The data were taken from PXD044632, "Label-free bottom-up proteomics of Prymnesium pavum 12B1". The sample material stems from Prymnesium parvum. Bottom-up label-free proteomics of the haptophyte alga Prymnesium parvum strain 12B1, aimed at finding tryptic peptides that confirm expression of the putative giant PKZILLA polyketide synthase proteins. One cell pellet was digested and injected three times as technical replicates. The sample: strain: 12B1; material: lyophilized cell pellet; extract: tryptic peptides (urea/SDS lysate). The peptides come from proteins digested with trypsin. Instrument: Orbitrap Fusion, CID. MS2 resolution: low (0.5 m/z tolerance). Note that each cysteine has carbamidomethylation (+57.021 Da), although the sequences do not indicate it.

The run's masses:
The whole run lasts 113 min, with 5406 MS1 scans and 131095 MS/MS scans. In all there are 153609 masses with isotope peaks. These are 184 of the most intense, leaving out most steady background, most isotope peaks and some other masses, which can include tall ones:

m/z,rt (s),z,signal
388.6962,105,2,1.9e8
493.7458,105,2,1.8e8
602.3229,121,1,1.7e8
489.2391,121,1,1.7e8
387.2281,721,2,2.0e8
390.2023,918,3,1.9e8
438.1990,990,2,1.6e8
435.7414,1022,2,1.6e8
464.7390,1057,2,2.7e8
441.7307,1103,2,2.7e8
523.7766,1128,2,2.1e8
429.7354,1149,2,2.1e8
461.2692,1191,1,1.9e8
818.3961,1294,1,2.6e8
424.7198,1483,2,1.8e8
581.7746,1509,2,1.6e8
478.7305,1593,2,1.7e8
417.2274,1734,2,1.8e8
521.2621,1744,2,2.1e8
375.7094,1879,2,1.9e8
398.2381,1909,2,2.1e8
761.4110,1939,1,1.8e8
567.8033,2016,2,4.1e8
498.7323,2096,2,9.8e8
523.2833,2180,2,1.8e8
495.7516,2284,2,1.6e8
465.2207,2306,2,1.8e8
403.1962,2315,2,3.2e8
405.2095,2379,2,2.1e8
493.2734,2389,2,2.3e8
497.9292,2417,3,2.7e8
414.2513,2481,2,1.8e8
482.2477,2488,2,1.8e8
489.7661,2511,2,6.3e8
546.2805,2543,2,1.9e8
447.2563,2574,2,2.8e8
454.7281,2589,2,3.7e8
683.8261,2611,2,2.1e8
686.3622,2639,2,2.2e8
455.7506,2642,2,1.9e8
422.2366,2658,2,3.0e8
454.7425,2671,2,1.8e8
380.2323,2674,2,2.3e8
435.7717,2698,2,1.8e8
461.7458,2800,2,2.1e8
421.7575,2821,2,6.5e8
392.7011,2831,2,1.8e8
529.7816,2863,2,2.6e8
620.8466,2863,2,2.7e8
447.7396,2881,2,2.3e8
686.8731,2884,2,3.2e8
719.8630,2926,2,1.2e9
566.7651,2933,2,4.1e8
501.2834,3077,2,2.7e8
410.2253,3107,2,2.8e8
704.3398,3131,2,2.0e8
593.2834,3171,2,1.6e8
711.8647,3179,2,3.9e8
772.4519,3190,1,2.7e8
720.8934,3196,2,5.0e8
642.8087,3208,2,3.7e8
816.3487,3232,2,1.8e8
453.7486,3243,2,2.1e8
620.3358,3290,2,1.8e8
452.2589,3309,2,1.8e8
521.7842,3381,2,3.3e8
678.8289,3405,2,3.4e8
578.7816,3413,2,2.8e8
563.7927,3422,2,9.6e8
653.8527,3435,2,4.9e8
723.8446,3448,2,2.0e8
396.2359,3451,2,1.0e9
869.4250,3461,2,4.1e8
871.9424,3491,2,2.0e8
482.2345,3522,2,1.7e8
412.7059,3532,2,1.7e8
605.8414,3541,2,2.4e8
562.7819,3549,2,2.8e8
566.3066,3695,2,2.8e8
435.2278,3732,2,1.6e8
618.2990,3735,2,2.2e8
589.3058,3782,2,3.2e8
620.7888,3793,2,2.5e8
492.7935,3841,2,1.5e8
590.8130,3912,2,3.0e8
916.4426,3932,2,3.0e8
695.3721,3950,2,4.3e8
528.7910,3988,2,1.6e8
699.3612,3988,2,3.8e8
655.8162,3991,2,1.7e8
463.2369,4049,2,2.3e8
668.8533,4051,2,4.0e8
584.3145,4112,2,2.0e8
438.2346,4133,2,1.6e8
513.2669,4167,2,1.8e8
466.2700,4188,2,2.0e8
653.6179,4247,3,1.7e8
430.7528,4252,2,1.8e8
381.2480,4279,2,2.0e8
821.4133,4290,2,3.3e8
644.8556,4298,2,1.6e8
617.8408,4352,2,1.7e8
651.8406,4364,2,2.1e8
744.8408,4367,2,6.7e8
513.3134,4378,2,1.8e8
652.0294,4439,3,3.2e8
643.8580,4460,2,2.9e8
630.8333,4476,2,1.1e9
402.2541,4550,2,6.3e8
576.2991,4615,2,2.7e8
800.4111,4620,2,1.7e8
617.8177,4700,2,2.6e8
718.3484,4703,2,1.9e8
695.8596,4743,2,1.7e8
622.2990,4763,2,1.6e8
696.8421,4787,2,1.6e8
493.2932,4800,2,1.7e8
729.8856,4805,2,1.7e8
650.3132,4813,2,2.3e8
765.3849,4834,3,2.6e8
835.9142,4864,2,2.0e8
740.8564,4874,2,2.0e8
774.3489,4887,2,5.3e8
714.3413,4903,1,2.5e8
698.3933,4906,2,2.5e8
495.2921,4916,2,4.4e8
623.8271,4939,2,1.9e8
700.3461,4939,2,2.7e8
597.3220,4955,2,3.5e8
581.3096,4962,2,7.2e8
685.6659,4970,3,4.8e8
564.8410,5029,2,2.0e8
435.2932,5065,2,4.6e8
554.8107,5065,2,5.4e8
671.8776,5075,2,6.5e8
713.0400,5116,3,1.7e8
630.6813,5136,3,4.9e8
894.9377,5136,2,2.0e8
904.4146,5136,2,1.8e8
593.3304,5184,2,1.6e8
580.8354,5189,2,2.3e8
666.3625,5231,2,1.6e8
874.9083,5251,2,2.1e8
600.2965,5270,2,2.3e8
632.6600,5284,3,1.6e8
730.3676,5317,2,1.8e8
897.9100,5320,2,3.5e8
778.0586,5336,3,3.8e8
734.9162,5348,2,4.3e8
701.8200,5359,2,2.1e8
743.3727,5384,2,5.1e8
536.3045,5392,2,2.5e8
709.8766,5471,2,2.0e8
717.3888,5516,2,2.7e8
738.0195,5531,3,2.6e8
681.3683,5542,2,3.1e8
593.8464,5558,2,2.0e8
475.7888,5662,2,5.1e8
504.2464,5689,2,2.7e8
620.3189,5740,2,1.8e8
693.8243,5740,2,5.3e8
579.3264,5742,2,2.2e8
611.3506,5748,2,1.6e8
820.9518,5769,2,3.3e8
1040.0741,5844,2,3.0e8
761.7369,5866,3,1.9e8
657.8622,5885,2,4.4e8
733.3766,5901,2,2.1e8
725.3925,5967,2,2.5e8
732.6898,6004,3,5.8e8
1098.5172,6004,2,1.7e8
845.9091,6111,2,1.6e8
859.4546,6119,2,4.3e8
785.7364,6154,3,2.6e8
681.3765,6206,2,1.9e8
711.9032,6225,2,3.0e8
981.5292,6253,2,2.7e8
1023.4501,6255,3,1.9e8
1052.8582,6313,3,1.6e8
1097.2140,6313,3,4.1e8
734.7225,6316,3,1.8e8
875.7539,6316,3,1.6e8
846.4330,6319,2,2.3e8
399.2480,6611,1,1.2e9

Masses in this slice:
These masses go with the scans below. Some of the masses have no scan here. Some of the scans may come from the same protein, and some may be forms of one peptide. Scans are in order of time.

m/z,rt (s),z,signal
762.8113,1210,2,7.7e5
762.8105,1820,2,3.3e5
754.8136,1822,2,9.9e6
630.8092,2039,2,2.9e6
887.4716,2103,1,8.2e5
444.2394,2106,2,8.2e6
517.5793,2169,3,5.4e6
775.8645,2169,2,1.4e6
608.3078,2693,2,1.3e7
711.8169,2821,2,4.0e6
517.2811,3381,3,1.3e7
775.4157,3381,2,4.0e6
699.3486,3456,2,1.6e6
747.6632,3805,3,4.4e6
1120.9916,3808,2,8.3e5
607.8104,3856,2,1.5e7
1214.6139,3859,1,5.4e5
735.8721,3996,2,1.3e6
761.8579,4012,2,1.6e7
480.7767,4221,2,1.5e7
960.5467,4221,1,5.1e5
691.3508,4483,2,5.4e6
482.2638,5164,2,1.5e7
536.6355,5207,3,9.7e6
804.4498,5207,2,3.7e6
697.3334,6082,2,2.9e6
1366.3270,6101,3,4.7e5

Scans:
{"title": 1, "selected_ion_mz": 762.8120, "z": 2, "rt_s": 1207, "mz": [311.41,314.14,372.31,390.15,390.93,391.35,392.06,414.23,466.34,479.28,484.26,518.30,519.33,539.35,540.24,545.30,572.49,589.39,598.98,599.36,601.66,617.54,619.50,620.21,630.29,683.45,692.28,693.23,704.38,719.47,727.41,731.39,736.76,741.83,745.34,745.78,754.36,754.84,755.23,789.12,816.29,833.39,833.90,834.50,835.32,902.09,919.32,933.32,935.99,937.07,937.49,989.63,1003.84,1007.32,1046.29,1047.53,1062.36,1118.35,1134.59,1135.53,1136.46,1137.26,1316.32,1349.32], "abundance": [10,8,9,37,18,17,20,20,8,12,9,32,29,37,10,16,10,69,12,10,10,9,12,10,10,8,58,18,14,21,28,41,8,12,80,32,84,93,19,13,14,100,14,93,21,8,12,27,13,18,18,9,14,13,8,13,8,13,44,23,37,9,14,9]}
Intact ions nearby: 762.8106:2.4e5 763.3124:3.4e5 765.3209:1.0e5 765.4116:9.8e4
What it could be:
1. M(ox)DESNVDEAQGGTR [0.99]
Peaks accounted for:
y4-H2O	372.31
y4	390.15
b3	392.06
b4	479.28
y5	518.30
y6	589.39
b6	692.28
b6 isotope	693.23
y8-NH3	816.29
y8	833.39
b8-NH3	919.32
b9	1007.32
y10	1046.29
b10-NH3	1118.35

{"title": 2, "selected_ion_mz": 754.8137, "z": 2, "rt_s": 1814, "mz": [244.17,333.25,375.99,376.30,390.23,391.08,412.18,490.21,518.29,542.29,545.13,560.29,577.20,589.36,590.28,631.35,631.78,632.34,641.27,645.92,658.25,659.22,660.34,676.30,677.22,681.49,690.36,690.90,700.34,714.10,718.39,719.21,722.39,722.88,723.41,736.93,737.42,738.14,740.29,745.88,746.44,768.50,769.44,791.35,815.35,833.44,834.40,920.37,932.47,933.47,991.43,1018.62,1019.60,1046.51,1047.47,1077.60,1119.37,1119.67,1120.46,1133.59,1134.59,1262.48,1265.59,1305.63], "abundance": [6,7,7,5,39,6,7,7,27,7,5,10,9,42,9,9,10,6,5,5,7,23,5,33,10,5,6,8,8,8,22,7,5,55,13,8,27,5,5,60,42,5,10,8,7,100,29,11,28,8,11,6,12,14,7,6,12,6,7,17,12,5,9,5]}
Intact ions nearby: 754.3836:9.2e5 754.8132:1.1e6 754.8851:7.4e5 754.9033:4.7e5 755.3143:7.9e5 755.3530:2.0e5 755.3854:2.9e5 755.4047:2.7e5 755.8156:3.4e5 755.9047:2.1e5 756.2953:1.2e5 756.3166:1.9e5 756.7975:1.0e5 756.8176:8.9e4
Relative to scan 1, this peptide measures about 16.00 Da lighter. Shared peaks include scan 1's y4, y5, y6, y8 and y10. Moved by the same mass: that scan's b3 to 376.30, b6 to 676.30, b9 to 991.43.
What it could be:
1. MDESNVDEAQGGTR [0.99]
Peaks accounted for:
y3	333.25
b3	376.30
y4	390.23
y4 isotope	391.08
y5	518.29
b5-NH3	560.29
b5	577.20
y6	589.36
y6 isotope	590.28
y12²⁺	631.78
b6-H2O	658.25
b6-NH3	659.22
b6-NH3 isotope	660.34
b6	676.30
b6 isotope	677.22
y7-H2O	700.34
y7	718.39
y7 isotope	719.21
precursor-H2O²⁺	745.88
b7	791.35
y8-H2O	815.35
y8	833.44
y8 isotope	834.40
b8	920.37
y9	932.47
y9 isotope	933.47
b9	991.43
y10	1046.51
y10 isotope	1047.47
b10	1119.37
y11	1133.59
y11 isotope	1134.59
y12	1262.48

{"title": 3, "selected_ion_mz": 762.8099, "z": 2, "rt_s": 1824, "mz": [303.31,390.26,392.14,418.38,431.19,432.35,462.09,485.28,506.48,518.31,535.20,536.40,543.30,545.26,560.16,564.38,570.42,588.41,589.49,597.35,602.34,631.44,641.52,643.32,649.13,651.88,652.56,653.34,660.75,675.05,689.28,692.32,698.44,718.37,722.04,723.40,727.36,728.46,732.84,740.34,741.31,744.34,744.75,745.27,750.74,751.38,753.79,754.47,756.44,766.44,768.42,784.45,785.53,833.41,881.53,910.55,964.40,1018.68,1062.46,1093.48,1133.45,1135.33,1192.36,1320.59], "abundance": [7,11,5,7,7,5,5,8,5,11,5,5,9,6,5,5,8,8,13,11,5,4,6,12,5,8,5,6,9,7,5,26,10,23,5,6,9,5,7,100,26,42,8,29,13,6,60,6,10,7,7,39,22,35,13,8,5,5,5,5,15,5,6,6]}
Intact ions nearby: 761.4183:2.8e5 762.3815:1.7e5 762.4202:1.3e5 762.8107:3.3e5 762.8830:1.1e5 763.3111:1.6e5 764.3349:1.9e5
Same precursor as scan 1, but 10 min later. Shared peaks include that scan's b3, b6, y4, y5, y6 and y8.
What it could be:
1. M(ox)DESNVDEAQGGTR [0.99]
Peaks accounted for:
y4	390.26
b3	392.14
y5	518.31
y6	589.49
b6	692.32
y7	718.37
precursor-H2O²⁺	753.79
y8	833.41
y11	1133.45
b10	1135.33
b11	1192.36

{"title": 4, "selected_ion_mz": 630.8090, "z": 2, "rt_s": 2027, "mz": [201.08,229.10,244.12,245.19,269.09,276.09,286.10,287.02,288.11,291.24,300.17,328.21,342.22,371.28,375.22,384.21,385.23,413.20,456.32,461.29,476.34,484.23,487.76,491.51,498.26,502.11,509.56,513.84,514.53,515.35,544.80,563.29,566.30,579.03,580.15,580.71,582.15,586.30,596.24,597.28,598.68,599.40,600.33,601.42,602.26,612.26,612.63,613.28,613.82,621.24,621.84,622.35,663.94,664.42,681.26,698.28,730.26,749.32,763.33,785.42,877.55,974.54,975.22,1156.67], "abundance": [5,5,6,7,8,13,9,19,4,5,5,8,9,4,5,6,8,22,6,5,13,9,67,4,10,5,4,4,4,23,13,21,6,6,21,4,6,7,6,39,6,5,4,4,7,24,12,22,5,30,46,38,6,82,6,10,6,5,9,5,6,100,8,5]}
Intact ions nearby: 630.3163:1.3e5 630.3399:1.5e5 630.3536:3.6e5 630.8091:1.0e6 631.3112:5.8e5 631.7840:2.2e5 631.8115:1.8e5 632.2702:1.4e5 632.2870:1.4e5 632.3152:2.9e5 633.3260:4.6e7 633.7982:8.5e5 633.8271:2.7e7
What it could be:
1. DGNPNVTSTVTR [0.99]
Peaks accounted for:
b3-H2O	269.09
y2	276.09
b3	287.02
y3	375.22
b4	384.21
y4	476.34
y9²⁺	487.76
b5	498.26
y10²⁺	544.80
y5	563.29
b6-NH3	580.15
b6	597.28
precursor-H2O²⁺	621.84
y6	664.42
b7-NH3	681.26
b7	698.28
y7	763.33
b8	785.42
y8	877.55
y9	974.54

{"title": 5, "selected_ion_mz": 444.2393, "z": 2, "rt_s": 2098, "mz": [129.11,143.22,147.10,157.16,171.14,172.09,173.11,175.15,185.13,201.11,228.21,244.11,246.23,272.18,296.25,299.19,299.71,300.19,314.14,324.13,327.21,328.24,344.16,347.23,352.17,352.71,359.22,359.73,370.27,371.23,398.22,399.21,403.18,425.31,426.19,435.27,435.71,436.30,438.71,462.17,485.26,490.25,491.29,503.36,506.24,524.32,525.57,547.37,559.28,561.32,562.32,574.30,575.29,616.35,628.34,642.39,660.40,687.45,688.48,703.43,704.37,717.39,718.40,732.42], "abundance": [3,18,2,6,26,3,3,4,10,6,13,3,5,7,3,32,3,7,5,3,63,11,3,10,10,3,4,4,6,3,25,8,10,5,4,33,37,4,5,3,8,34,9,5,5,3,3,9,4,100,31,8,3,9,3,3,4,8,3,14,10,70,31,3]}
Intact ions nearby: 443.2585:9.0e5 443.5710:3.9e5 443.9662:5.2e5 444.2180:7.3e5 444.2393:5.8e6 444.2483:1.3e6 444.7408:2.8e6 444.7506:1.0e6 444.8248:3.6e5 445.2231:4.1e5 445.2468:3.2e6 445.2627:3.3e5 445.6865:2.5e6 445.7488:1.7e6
What it could be:
1. AVGVASPMR [0.98]
Peaks accounted for:
a2	143.22
y1-H2O	157.16
b2	171.14
y1	175.15
b3	228.21
b4	327.21
y7²⁺	359.22
a5	370.27
b5	398.22
b5 isotope	399.21
y3	403.18
precursor-H2O²⁺	435.71
b6	485.26
y4	490.25
y4 isotope	491.29
y5	561.32
y5 isotope	562.32
y6-H2O	642.39
y6	660.40
y7	717.39
y7 isotope	718.40

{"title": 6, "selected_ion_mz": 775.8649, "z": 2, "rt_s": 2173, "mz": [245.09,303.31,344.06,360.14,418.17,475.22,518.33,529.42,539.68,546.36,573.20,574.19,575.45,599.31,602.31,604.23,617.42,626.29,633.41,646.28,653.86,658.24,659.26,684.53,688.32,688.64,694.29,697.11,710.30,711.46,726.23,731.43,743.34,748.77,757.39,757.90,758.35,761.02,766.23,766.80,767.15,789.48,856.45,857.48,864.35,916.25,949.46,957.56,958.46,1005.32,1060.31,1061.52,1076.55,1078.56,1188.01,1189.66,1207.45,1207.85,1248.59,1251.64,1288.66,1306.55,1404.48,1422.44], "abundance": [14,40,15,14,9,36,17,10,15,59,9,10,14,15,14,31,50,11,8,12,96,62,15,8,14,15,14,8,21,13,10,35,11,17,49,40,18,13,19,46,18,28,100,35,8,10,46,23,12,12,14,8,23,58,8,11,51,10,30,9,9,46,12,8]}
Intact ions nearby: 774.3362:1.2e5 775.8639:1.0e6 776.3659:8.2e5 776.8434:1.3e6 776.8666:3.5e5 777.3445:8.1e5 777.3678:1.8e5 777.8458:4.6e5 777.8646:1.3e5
What it could be:
1. MIVEECTAAAGDRK [0.99]
Peaks accounted for:
b2	245.09
y2	303.31
y3	418.17
y4 or y9²⁺	475.22
y5-NH3	529.42
y5	546.36
b5	602.31
y11²⁺	604.23
y6	617.42
y12²⁺	653.86
y7	688.32
precursor-H2O²⁺	766.80
y8	789.48
y9	949.46
b10	1076.55
y10	1078.56
y11	1207.45
b12	1248.59
y12-H2O	1288.66
y12	1306.55

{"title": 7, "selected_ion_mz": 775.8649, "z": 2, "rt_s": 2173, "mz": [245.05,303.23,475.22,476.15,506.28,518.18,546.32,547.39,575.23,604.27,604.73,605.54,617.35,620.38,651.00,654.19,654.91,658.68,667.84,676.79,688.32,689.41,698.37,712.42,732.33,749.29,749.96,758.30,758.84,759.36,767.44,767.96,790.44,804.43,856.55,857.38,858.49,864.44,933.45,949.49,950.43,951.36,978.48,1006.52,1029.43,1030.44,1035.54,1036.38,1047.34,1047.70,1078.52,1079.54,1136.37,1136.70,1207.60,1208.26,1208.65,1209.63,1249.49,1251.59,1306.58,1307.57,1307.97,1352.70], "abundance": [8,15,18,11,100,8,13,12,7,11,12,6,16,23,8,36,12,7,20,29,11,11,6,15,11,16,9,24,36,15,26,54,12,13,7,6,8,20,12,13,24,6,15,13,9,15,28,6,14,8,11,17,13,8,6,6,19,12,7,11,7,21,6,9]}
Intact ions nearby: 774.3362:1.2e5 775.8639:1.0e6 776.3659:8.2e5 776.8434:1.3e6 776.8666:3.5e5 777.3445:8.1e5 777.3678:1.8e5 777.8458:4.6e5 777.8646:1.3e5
The same precursor as scan 6 and at about the same time. Shared peaks include scan 6's y6, y7, y9, y10, y11, y11²⁺, y12 and y12²⁺.
What it could be:
1. MIVEECTAAAGDRK [0.90]
Peaks accounted for:
b2	245.05
y2	303.23
y4	475.22
y5	546.32
y11²⁺	604.27
y6	617.35
y12²⁺	654.19
y7	688.32
y9	949.49
y10	1078.52
y11	1207.60
y12	1306.58

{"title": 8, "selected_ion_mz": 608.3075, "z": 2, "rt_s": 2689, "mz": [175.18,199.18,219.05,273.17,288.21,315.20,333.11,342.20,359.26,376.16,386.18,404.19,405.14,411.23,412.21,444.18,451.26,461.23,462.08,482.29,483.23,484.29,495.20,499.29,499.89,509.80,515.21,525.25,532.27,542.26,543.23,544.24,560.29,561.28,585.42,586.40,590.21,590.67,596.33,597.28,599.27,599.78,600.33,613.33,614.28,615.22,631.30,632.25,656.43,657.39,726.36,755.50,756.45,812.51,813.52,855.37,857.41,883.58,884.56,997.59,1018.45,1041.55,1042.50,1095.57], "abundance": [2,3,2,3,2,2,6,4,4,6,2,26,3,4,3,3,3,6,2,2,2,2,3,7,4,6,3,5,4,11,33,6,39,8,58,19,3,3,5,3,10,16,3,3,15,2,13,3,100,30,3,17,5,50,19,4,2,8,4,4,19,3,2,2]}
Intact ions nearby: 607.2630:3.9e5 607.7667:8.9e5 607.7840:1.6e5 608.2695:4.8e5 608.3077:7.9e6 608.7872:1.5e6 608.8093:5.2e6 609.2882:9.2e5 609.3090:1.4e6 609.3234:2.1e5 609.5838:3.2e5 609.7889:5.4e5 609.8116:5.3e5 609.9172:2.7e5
What it could be:
1. MSNAGVAPEAIR [0.99]
Peaks accounted for:
y1	175.18
y2	288.21
b3-H2O	315.20
b3	333.11
y3-NH3	342.20
y3	359.26
a4	376.16
b4-H2O	386.18
b4	404.19
b4 isotope	405.14
b5-NH3	444.18
b5	461.23
b5 isotope	462.08
y10²⁺	499.29
a6	532.27
b6-H2O	542.26
b6-NH3 or y11²⁺	543.23
b6	560.29
b6 isotope	561.28
y5	585.42
y5 isotope	586.40
precursor-H2O²⁺	599.27
b7-H2O	613.33
b7-NH3	614.28
b7-NH3 isotope	615.22
b7	631.30
b7 isotope	632.25
y6	656.43
y6 isotope	657.39
y7	755.50
y7 isotope	756.45
y8	812.51
y8 isotope	813.52
b9	857.41
y9	883.58
y9 isotope	884.56
y10	997.59
b11	1041.55
b11 isotope	1042.50

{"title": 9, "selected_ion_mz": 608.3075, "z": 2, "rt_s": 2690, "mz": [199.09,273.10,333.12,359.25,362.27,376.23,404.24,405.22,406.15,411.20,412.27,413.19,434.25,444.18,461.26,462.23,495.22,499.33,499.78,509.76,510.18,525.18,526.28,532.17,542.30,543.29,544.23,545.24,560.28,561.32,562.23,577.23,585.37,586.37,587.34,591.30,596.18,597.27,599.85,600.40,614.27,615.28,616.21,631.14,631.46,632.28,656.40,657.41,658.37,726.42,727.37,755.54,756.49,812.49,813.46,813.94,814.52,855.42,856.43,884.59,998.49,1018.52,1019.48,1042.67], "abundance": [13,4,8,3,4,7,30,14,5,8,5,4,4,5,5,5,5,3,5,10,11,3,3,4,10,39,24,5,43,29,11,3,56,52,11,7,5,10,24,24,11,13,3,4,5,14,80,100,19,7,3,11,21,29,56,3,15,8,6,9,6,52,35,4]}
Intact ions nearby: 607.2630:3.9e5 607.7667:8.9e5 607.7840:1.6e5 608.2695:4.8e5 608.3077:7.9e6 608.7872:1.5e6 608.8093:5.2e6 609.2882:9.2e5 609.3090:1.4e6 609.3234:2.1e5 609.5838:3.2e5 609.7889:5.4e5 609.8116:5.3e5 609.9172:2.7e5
The same precursor as scan 8 and at about the same time. Shared peaks include that scan's b6, b7, y3, y5, y6, y7, y8 and y10²⁺.
What it could be:
1. MSNAGVAPEAIR [0.99]
Peaks accounted for:
b3	333.12
y3	359.25
a4	376.23
b4	404.24
b5-NH3	444.18
b5	461.26
y10²⁺	499.33
b6-H2O	542.30
b6	560.28
y5	585.37
b7-NH3	614.27
b7	631.46
y6	656.40
y7	755.54
y8	812.49

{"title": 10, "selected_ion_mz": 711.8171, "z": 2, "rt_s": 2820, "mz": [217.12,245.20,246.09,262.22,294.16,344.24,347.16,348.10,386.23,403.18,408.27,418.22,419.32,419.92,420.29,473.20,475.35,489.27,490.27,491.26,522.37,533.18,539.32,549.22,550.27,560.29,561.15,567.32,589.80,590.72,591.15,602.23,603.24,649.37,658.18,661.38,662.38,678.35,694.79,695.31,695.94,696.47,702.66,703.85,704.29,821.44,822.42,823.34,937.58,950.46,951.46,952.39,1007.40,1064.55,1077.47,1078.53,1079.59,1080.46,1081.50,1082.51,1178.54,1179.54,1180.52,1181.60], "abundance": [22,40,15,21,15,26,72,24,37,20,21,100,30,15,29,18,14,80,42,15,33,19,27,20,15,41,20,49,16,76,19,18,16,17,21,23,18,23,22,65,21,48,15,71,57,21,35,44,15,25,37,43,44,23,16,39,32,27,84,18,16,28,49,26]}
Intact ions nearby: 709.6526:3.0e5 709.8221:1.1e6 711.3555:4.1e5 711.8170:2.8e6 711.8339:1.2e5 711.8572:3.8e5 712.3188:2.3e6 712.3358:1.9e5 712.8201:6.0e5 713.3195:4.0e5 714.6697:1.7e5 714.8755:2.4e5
Compared with scan 6, this peptide measures about 128.10 Da lighter. The peaks in common include scan 6's b2 and b5. Moved by the same mass: scan 6's y5 to 418.22 (y4 here), y6 to 489.27 (y5 here), y7 to 560.29 (y6 here), y8 to 661.38 (y7 here), y9 to 821.44 (y8 here).
What it could be:
1. MIVEECTAAAGDR [0.99]
Peaks accounted for:
a2	217.12
b2	245.20
b3	344.24
y3	347.16
y4	418.22
y4 isotope	419.32
b4	473.20
y5	489.27
y6	560.29
y6 isotope	561.15
y11²⁺	589.80
b5	602.23
y7	661.38
y8	821.44
y9	950.46
y11	1178.54

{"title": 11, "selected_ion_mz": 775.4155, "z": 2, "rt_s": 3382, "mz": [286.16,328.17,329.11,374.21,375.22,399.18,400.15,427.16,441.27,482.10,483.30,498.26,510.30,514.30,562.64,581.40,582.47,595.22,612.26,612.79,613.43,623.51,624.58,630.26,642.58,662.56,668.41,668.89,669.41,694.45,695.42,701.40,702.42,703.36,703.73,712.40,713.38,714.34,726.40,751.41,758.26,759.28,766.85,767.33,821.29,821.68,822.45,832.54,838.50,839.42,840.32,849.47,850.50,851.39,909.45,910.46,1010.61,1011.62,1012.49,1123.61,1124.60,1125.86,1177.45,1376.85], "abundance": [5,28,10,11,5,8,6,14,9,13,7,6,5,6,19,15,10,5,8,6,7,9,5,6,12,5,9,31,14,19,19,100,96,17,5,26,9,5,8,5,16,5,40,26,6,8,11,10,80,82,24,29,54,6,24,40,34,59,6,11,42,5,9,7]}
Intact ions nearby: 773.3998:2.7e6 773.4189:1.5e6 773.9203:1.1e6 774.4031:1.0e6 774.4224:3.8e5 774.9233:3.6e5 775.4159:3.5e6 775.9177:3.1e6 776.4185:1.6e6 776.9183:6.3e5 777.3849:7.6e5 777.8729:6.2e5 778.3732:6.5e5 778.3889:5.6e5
What it could be:
1. VDLVLTAHPTEAQR [0.99]
Peaks accounted for:
y2-NH3	286.16
b3	328.17
y3	374.21
a4	399.18
b4	427.16
b6-H2O	623.51
b6-H2O isotope	624.58
y12²⁺	668.41
b7-H2O	694.45
y6	701.40
b7	712.40
b7 isotope	713.38
precursor-H2O²⁺	766.85
y7-NH3	821.29
y7	838.50
b8	849.47
y8	909.45
y9	1010.61
y10	1123.61

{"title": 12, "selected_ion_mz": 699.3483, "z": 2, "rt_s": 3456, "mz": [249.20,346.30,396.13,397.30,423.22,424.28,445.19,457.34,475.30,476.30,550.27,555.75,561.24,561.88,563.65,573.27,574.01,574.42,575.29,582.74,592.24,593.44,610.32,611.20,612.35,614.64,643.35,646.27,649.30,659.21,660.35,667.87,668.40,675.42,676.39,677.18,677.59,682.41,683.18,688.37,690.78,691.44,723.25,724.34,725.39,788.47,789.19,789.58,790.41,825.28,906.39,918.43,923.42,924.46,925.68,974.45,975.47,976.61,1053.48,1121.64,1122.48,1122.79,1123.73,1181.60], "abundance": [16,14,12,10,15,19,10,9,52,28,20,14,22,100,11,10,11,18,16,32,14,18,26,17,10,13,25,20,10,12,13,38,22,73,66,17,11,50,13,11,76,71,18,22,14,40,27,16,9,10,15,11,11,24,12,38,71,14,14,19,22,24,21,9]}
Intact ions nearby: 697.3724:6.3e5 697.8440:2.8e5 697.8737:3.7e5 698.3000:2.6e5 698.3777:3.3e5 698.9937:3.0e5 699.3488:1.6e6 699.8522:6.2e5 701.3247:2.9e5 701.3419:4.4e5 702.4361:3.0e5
What it could be:
1. LYM(ox)GEITVEQAK [0.99]
Peaks accounted for:
a2	249.20
y3	346.30
b3	424.28
y4	475.30
y5	574.42
b5-H2O	592.24
b5	610.32
y6	675.42
precursor-H2O²⁺	690.78
b6	723.25
y7	788.47
b8	923.42
y9	974.45
y10	1121.64

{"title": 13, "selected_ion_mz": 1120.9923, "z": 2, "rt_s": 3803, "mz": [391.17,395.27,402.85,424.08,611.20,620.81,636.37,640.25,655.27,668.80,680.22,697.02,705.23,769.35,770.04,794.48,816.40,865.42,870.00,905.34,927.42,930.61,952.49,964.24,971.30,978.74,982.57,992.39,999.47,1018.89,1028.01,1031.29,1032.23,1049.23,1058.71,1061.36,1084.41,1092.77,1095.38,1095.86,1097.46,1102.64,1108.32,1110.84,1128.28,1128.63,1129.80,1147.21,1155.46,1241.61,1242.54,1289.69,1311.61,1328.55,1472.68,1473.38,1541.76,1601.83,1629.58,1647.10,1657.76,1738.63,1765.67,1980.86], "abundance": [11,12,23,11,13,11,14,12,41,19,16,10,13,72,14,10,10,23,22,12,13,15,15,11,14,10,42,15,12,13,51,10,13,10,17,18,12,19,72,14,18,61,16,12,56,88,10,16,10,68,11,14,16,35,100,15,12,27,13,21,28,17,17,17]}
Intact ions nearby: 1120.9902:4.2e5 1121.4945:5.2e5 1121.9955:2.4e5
What it could be:
1. ADASSAHEGSSLPTFQACYNK [0.99]
Peaks accounted for:
y3	424.08
b7	640.25
y5	655.27
b8	769.35
y15²⁺	870.00
y16²⁺	905.34
y18²⁺	992.39
y19²⁺	1028.01
b12-H2O	1095.38
y9	1128.63
y9 isotope	1129.80
y10	1241.61
y10 isotope	1242.54
b14	1311.61
y11	1328.55
y13	1472.68
y14	1601.83
b17	1657.76
b19	1980.86

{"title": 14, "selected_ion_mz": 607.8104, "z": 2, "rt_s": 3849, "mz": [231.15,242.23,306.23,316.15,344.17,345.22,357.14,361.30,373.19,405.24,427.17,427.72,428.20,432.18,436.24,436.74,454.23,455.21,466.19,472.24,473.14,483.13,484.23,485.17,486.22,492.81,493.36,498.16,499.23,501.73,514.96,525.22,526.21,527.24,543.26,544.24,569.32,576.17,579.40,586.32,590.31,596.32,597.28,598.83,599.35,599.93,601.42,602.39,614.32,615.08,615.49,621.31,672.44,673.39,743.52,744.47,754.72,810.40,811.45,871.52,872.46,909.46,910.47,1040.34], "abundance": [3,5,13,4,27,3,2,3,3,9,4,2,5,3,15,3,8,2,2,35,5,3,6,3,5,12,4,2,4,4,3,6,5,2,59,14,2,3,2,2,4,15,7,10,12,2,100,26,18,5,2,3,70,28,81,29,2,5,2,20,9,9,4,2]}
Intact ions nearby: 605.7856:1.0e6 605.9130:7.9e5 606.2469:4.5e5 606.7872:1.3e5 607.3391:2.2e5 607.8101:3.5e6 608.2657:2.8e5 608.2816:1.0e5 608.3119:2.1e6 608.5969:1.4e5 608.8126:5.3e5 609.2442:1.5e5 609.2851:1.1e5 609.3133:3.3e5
What it could be:
1. DDLQAAPVVMR [0.99]
Peaks accounted for:
b2	231.15
y2	306.23
a3	316.15
b3	344.17
y3	405.24
y8²⁺	436.24
b4-H2O	454.23
b4	472.24
b4 isotope	473.14
y9²⁺	492.81
b5-H2O	525.22
b5	543.26
b5 isotope	544.24
a6	586.32
b6-H2O	596.32
precursor-H2O²⁺	598.83
y5	601.42
y5 isotope	602.39
b6	614.32
y6	672.44
y6 isotope	673.39
y7	743.52
y7 isotope	744.47
b8	810.40
b8 isotope	811.45
y8	871.52
y8 isotope	872.46
b9	909.46
b9 isotope	910.47

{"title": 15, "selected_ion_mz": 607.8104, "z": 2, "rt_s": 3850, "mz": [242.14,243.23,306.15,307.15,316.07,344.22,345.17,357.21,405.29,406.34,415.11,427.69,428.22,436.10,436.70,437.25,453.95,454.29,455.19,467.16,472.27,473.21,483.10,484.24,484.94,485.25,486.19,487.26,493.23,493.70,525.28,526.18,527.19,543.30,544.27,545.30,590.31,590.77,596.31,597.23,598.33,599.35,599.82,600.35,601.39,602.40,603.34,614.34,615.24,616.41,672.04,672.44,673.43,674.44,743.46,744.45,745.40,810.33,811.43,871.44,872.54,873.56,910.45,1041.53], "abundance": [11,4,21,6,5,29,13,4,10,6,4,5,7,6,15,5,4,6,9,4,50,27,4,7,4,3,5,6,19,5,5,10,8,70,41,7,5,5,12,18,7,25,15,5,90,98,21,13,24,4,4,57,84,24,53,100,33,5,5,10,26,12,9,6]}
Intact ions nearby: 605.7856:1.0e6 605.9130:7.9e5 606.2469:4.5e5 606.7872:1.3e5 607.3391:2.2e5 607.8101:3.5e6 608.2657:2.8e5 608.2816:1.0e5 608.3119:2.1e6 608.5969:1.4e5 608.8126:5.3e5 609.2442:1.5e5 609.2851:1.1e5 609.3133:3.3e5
Same precursor as scan 14 and at about the same time. Shared peaks include scan 14's b6, b8, y2, y3, y5, y6, y7 and y8.
What it could be:
1. DDLQAAPVVMR [0.99]
Peaks accounted for:
y2	306.15
b3	344.22
y3	405.29
b4-H2O	454.29
b4-NH3	455.19
b4	472.27
y4-NH3	487.26
b5-H2O	525.28
b5-NH3	526.18
b5	543.30
b6-H2O	596.31
b6-NH3	597.23
b6-NH3 isotope	598.33
y5	601.39
b6	614.34
y6	672.44
y7	743.46
b8	810.33
y8	871.44

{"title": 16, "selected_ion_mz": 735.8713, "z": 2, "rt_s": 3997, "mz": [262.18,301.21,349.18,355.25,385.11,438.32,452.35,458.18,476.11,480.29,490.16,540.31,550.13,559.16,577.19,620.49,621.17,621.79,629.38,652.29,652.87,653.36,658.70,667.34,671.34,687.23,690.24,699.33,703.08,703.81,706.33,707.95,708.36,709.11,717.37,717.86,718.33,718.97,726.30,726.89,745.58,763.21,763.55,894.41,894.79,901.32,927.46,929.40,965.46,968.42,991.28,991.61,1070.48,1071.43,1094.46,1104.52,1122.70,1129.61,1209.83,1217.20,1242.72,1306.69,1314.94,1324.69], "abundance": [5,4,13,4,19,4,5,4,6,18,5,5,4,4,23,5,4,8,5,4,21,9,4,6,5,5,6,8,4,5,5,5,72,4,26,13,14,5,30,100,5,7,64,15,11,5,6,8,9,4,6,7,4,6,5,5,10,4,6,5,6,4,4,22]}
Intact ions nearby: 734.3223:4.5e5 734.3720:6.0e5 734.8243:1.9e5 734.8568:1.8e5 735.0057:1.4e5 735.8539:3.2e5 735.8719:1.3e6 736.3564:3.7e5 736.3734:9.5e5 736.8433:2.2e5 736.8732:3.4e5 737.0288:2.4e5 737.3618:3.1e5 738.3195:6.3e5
What it could be:
1. RPLLPADMPMSDK [0.99]
Peaks accounted for:
y2	262.18
y3	349.18
a4	452.35
y4 or b4	480.29
y5	577.19
a6	620.49
y6-H2O	690.24
y6	708.36
precursor-H2O²⁺	726.89
b7-H2O	745.58
b7	763.55
y8	894.41
b10	1122.70
b11	1209.83
b12-H2O	1306.69
b12	1324.69

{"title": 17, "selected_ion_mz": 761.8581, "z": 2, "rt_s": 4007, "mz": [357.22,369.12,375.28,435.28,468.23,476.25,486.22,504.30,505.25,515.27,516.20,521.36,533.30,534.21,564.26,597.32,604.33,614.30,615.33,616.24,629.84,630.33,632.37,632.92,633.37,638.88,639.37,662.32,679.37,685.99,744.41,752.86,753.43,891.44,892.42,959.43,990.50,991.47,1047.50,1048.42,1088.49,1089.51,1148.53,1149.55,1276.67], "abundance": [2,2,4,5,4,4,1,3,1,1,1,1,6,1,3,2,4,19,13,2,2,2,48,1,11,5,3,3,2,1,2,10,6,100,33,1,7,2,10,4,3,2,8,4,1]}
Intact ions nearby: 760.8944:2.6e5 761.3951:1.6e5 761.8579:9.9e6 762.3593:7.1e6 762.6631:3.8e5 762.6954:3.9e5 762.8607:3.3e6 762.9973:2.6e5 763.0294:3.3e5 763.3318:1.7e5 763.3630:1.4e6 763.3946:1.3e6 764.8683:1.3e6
What it could be:
1. VFQTGVPDDEPYR [0.99]
Peaks accounted for:
b3	375.28
y3	435.28
b4	476.25
b5	533.30
b5 isotope	534.21
y4	564.26
a6	604.33
b6-H2O	614.30
y11-H2O²⁺	629.84
b6	632.37
y11²⁺	638.88
y5-NH3	662.32
y5	679.37
precursor-H2O²⁺	752.86
y7	891.44
y7 isotope	892.42
b9	959.43
y8	990.50
y8 isotope	991.47
y9	1047.50
y9 isotope	1048.42
b10	1088.49
b10 isotope	1089.51
y10	1148.53
y10 isotope	1149.55

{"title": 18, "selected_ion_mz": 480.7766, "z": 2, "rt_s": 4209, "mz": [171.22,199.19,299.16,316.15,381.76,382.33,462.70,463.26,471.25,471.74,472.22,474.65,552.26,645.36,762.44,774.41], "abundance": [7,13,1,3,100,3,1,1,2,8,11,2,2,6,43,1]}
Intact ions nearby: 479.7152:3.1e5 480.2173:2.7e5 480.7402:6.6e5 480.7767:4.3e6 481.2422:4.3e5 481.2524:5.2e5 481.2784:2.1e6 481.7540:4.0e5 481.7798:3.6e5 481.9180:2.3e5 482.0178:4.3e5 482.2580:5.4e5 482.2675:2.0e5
What it could be:
1. VVPLFETR [0.90]
Peaks accounted for:
a2	171.22
b2	199.19
y6²⁺	381.76
precursor-H2O²⁺	471.74
y6	762.44

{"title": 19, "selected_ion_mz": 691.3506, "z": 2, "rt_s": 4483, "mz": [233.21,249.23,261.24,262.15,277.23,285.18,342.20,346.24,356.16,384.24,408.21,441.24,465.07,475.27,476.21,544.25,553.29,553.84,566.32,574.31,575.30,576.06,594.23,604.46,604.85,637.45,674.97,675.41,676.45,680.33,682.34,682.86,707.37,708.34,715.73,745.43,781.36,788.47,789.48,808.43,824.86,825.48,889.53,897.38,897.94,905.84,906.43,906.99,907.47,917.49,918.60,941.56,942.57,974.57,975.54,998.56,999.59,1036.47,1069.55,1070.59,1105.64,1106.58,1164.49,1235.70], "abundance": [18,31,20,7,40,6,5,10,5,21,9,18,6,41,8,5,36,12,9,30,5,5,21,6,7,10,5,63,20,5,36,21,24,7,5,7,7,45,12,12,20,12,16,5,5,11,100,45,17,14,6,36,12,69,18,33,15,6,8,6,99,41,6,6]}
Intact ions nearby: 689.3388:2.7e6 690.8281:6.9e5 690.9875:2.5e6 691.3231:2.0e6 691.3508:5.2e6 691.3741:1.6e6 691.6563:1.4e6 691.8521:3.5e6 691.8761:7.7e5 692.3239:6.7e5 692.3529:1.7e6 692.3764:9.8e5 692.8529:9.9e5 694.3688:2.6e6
Against scan 12, this peptide measures about 16.00 Da lighter. Recurring here: scan 12's y3, y4, y5, y6, y7 and y9. Moved by the same mass: scan 12's b3 to 408.21, b5 to 594.23, b6 to 707.37, y10 to 1105.64.
What it could be:
1. LYMGEITVEQAK [0.99]
Peaks accounted for:
a2	249.23
b2	277.23
y3	346.24
b3	408.21
y4	475.27
y4 isotope	476.21
y10-H2O²⁺	544.25
y10²⁺	553.29
a5	566.32
y5	574.31
y5 isotope	575.30
b5	594.23
y6	675.41
y6 isotope	676.45
precursor-H2O²⁺	682.34
b6	707.37
b6 isotope	708.34
y7	788.47
y7 isotope	789.48
b7	808.43
b8-H2O	889.53
y8	917.49
y8 isotope	918.60
y9	974.57
y9 isotope	975.54
b9	1036.47
y10	1105.64
y10 isotope	1106.58
b10	1164.49
b11	1235.70

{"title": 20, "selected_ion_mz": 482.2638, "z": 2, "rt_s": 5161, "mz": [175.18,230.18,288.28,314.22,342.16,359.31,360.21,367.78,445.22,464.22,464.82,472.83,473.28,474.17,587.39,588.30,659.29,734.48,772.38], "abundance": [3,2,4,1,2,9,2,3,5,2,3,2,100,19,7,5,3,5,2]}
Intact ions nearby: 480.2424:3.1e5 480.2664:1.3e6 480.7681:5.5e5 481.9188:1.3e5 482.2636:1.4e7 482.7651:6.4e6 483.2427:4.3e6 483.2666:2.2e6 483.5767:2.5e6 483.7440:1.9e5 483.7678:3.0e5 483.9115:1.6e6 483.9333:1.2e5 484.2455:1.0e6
What it could be:
1. QTFLDALR [0.99]
Peaks accounted for:
y1	175.18
b2	230.18
y2	288.28
y3	359.31
y6²⁺	367.78
precursor-H2O²⁺	473.28
b6-NH3	659.29
y6	734.48
b7-NH3	772.38

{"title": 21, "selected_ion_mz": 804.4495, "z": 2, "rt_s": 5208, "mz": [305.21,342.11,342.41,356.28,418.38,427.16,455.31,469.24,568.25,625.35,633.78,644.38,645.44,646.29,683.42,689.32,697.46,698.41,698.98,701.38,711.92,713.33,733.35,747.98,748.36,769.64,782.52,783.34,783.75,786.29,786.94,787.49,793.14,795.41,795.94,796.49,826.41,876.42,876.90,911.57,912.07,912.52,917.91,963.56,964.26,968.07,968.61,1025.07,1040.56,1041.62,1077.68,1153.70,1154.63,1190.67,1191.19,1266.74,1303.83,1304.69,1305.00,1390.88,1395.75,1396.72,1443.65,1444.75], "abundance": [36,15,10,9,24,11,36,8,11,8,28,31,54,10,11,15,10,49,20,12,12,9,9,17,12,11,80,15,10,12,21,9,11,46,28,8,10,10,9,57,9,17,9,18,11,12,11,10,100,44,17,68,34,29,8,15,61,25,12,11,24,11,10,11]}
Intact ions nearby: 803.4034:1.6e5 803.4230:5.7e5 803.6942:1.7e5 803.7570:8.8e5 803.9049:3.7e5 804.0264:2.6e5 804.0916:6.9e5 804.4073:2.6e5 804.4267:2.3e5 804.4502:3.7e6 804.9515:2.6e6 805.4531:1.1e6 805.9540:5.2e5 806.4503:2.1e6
What it could be:
1. IVELLEEHNLLSAK [0.99]
Peaks accounted for:
y3	305.21
b3	342.11
y4	418.38
b4	455.31
y6	645.44
y6 isotope	646.29
b6	697.46
y12²⁺	698.41
y13²⁺	747.98
y7	782.52
y7 isotope	783.34
precursor-H2O²⁺	795.41
b7	826.41
y8	911.57
b8	963.56
y9	1040.56
y9 isotope	1041.62
b9	1077.68
y10	1153.70
y10 isotope	1154.63
b10	1190.67
y11	1266.74
b11	1303.83
b11 isotope	1304.69
b12	1390.88
y12	1395.75
y12 isotope	1396.72
b13-NH3	1444.75

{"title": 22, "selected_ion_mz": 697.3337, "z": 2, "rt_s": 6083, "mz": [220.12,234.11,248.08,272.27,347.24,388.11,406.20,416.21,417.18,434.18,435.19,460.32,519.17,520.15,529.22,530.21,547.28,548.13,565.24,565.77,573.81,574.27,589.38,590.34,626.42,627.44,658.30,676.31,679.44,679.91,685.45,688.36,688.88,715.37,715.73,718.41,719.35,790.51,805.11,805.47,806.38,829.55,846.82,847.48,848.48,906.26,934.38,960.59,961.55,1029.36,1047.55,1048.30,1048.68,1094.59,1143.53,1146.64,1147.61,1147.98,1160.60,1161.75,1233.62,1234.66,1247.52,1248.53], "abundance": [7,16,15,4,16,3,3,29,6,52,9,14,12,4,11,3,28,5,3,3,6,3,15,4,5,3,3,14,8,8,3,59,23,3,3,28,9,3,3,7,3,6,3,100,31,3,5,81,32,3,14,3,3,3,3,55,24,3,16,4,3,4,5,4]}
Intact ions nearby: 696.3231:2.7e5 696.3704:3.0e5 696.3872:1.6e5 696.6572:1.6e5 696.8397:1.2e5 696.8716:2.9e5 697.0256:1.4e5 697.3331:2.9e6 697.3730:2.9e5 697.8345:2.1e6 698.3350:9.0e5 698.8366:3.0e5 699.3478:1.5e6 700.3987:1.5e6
What it could be:
1. CSWIEEELLSK [0.99]
Peaks accounted for:
a2	220.12
y2	234.11
b2	248.08
y3	347.24
a3	406.20
b3-H2O	416.21
b3	434.18
b3 isotope	435.19
y4	460.32
a4	519.17
b4-H2O	529.22
b4	547.28
b4 isotope	548.13
y9²⁺	573.81
y5	589.38
y5 isotope	590.34
b5-H2O	658.30
b5	676.31
precursor-H2O²⁺	688.36
y6	718.41
y6 isotope	719.35
b6	805.47
b6 isotope	806.38
y7-H2O	829.55
y7	847.48
y7 isotope	848.48
b7	934.38
y8	960.59
y8 isotope	961.55
b8	1047.55
y9	1146.64
y9 isotope	1147.61
b9	1160.60
b9 isotope	1161.75
y10	1233.62
b10	1247.52
b10 isotope	1248.53

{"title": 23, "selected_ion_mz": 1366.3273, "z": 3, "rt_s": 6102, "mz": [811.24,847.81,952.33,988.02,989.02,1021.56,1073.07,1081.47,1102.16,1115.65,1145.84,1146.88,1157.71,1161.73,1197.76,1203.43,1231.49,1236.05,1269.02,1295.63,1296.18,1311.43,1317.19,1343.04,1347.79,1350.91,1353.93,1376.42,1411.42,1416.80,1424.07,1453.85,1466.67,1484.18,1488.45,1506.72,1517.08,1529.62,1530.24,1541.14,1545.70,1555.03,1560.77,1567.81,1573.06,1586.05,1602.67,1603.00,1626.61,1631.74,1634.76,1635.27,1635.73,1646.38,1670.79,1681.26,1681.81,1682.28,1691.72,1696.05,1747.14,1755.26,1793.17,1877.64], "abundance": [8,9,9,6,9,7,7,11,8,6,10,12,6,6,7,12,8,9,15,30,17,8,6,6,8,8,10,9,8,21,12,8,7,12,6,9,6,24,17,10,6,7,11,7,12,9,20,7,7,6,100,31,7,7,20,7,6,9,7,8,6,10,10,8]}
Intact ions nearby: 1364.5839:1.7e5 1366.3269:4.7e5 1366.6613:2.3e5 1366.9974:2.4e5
What it could be:
1. MLVENGLAPLPNDAAPVQISSWM(ox)GGDRDGNPNVTSTVTR as its M+1 isotope [0.80]
2. MLVENGLAPLPNDAAPVQISSW(ox)MGGDRDGNPNVTSTVTR as its M+1 isotope [0.05]
3. anything else [0.15]
Positional isomers that this scan does not fully resolve.
Peaks accounted for, assuming the first:
y11	1145.84
y22²⁺	1197.76
y24²⁺	1295.63
b13-NH3	1347.79
y13	1416.80
b15	1506.72
b16-H2O	1586.05
y31²⁺	1634.76
y32²⁺	1670.79
y17	1793.17

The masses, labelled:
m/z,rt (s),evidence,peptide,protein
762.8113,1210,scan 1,M(ox)DESNVDEAQGGTR,phosphoenolpyruvate carboxylase (A0AB34IN59)
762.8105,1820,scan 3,M(ox)DESNVDEAQGGTR,phosphoenolpyruvate carboxylase (A0AB34IN59)
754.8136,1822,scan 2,MDESNVDEAQGGTR,phosphoenolpyruvate carboxylase (A0AB34IN59)
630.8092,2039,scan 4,DGNPNVTSTVTR,phosphoenolpyruvate carboxylase (A0AB34IN59)
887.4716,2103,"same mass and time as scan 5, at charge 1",AVGVASPMR,phosphoenolpyruvate carboxylase (A0AB34IN59)
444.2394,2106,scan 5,AVGVASPMR,phosphoenolpyruvate carboxylase (A0AB34IN59)
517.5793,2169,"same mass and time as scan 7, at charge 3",MIVEECTAAAGDRK,phosphoenolpyruvate carboxylase (A0AB34IN59)
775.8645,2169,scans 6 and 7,MIVEECTAAAGDRK,phosphoenolpyruvate carboxylase (A0AB34IN59)
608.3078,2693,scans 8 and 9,MSNAGVAPEAIR,phosphoenolpyruvate carboxylase (A0AB34IN59)
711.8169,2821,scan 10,MIVEECTAAAGDR,phosphoenolpyruvate carboxylase (A0AB34IN59)
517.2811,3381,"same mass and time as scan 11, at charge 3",VDLVLTAHPTEAQR,phosphoenolpyruvate carboxylase (A0AB34IN59)
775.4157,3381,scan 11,VDLVLTAHPTEAQR,phosphoenolpyruvate carboxylase (A0AB34IN59)
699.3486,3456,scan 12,LYM(ox)GEITVEQAK,phosphoenolpyruvate carboxylase (A0AB34IN59)
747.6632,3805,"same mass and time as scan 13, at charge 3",ADASSAHEGSSLPTFQACYNK,phosphoenolpyruvate carboxylase (A0AB34IN59)
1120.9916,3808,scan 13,ADASSAHEGSSLPTFQACYNK,phosphoenolpyruvate carboxylase (A0AB34IN59)
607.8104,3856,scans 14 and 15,DDLQAAPVVMR,phosphoenolpyruvate carboxylase (A0AB34IN59)
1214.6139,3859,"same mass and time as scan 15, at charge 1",DDLQAAPVVMR,phosphoenolpyruvate carboxylase (A0AB34IN59)
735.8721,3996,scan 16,RPLLPADMPMSDK,phosphoenolpyruvate carboxylase (A0AB34IN59)
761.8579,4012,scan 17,VFQTGVPDDEPYR,phosphoenolpyruvate carboxylase (A0AB34IN59)
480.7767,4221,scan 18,VVPLFETR,phosphoenolpyruvate carboxylase (A0AB34IN59)
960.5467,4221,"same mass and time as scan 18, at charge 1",VVPLFETR,phosphoenolpyruvate carboxylase (A0AB34IN59)
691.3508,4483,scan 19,LYMGEITVEQAK,phosphoenolpyruvate carboxylase (A0AB34IN59)
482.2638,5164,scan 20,QTFLDALR,phosphoenolpyruvate carboxylase (A0AB34IN59)
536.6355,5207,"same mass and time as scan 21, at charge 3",IVELLEEHNLLSAK,phosphoenolpyruvate carboxylase (A0AB34IN59)
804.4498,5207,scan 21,IVELLEEHNLLSAK,phosphoenolpyruvate carboxylase (A0AB34IN59)
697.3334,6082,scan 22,CSWIEEELLSK,phosphoenolpyruvate carboxylase (A0AB34IN59)
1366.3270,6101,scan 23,MLVENGLAPLPNDAAPVQISSWM(ox)GGDRDGNPNVTSTVTR as its M+1 isotope (site uncertain),phosphoenolpyruvate carboxylase (A0AB34IN59)

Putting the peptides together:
- Scans 1, 2, 3, 4, 5, 6, 7, 8, 9, 10, 11, 12, 13, 14, 15, 16, 17, 18, 19, 20, 21, 22 and 23: 17 peptides of phosphoenolpyruvate carboxylase (AB1Y20_013305, A0AB34IN59). These scans cover residues 10-17, 32-45, 111-143, 151-164, 174-187, 249-287, 324-337, 356-368, 388-399, 486-509 and 551-578 of its 947 residues.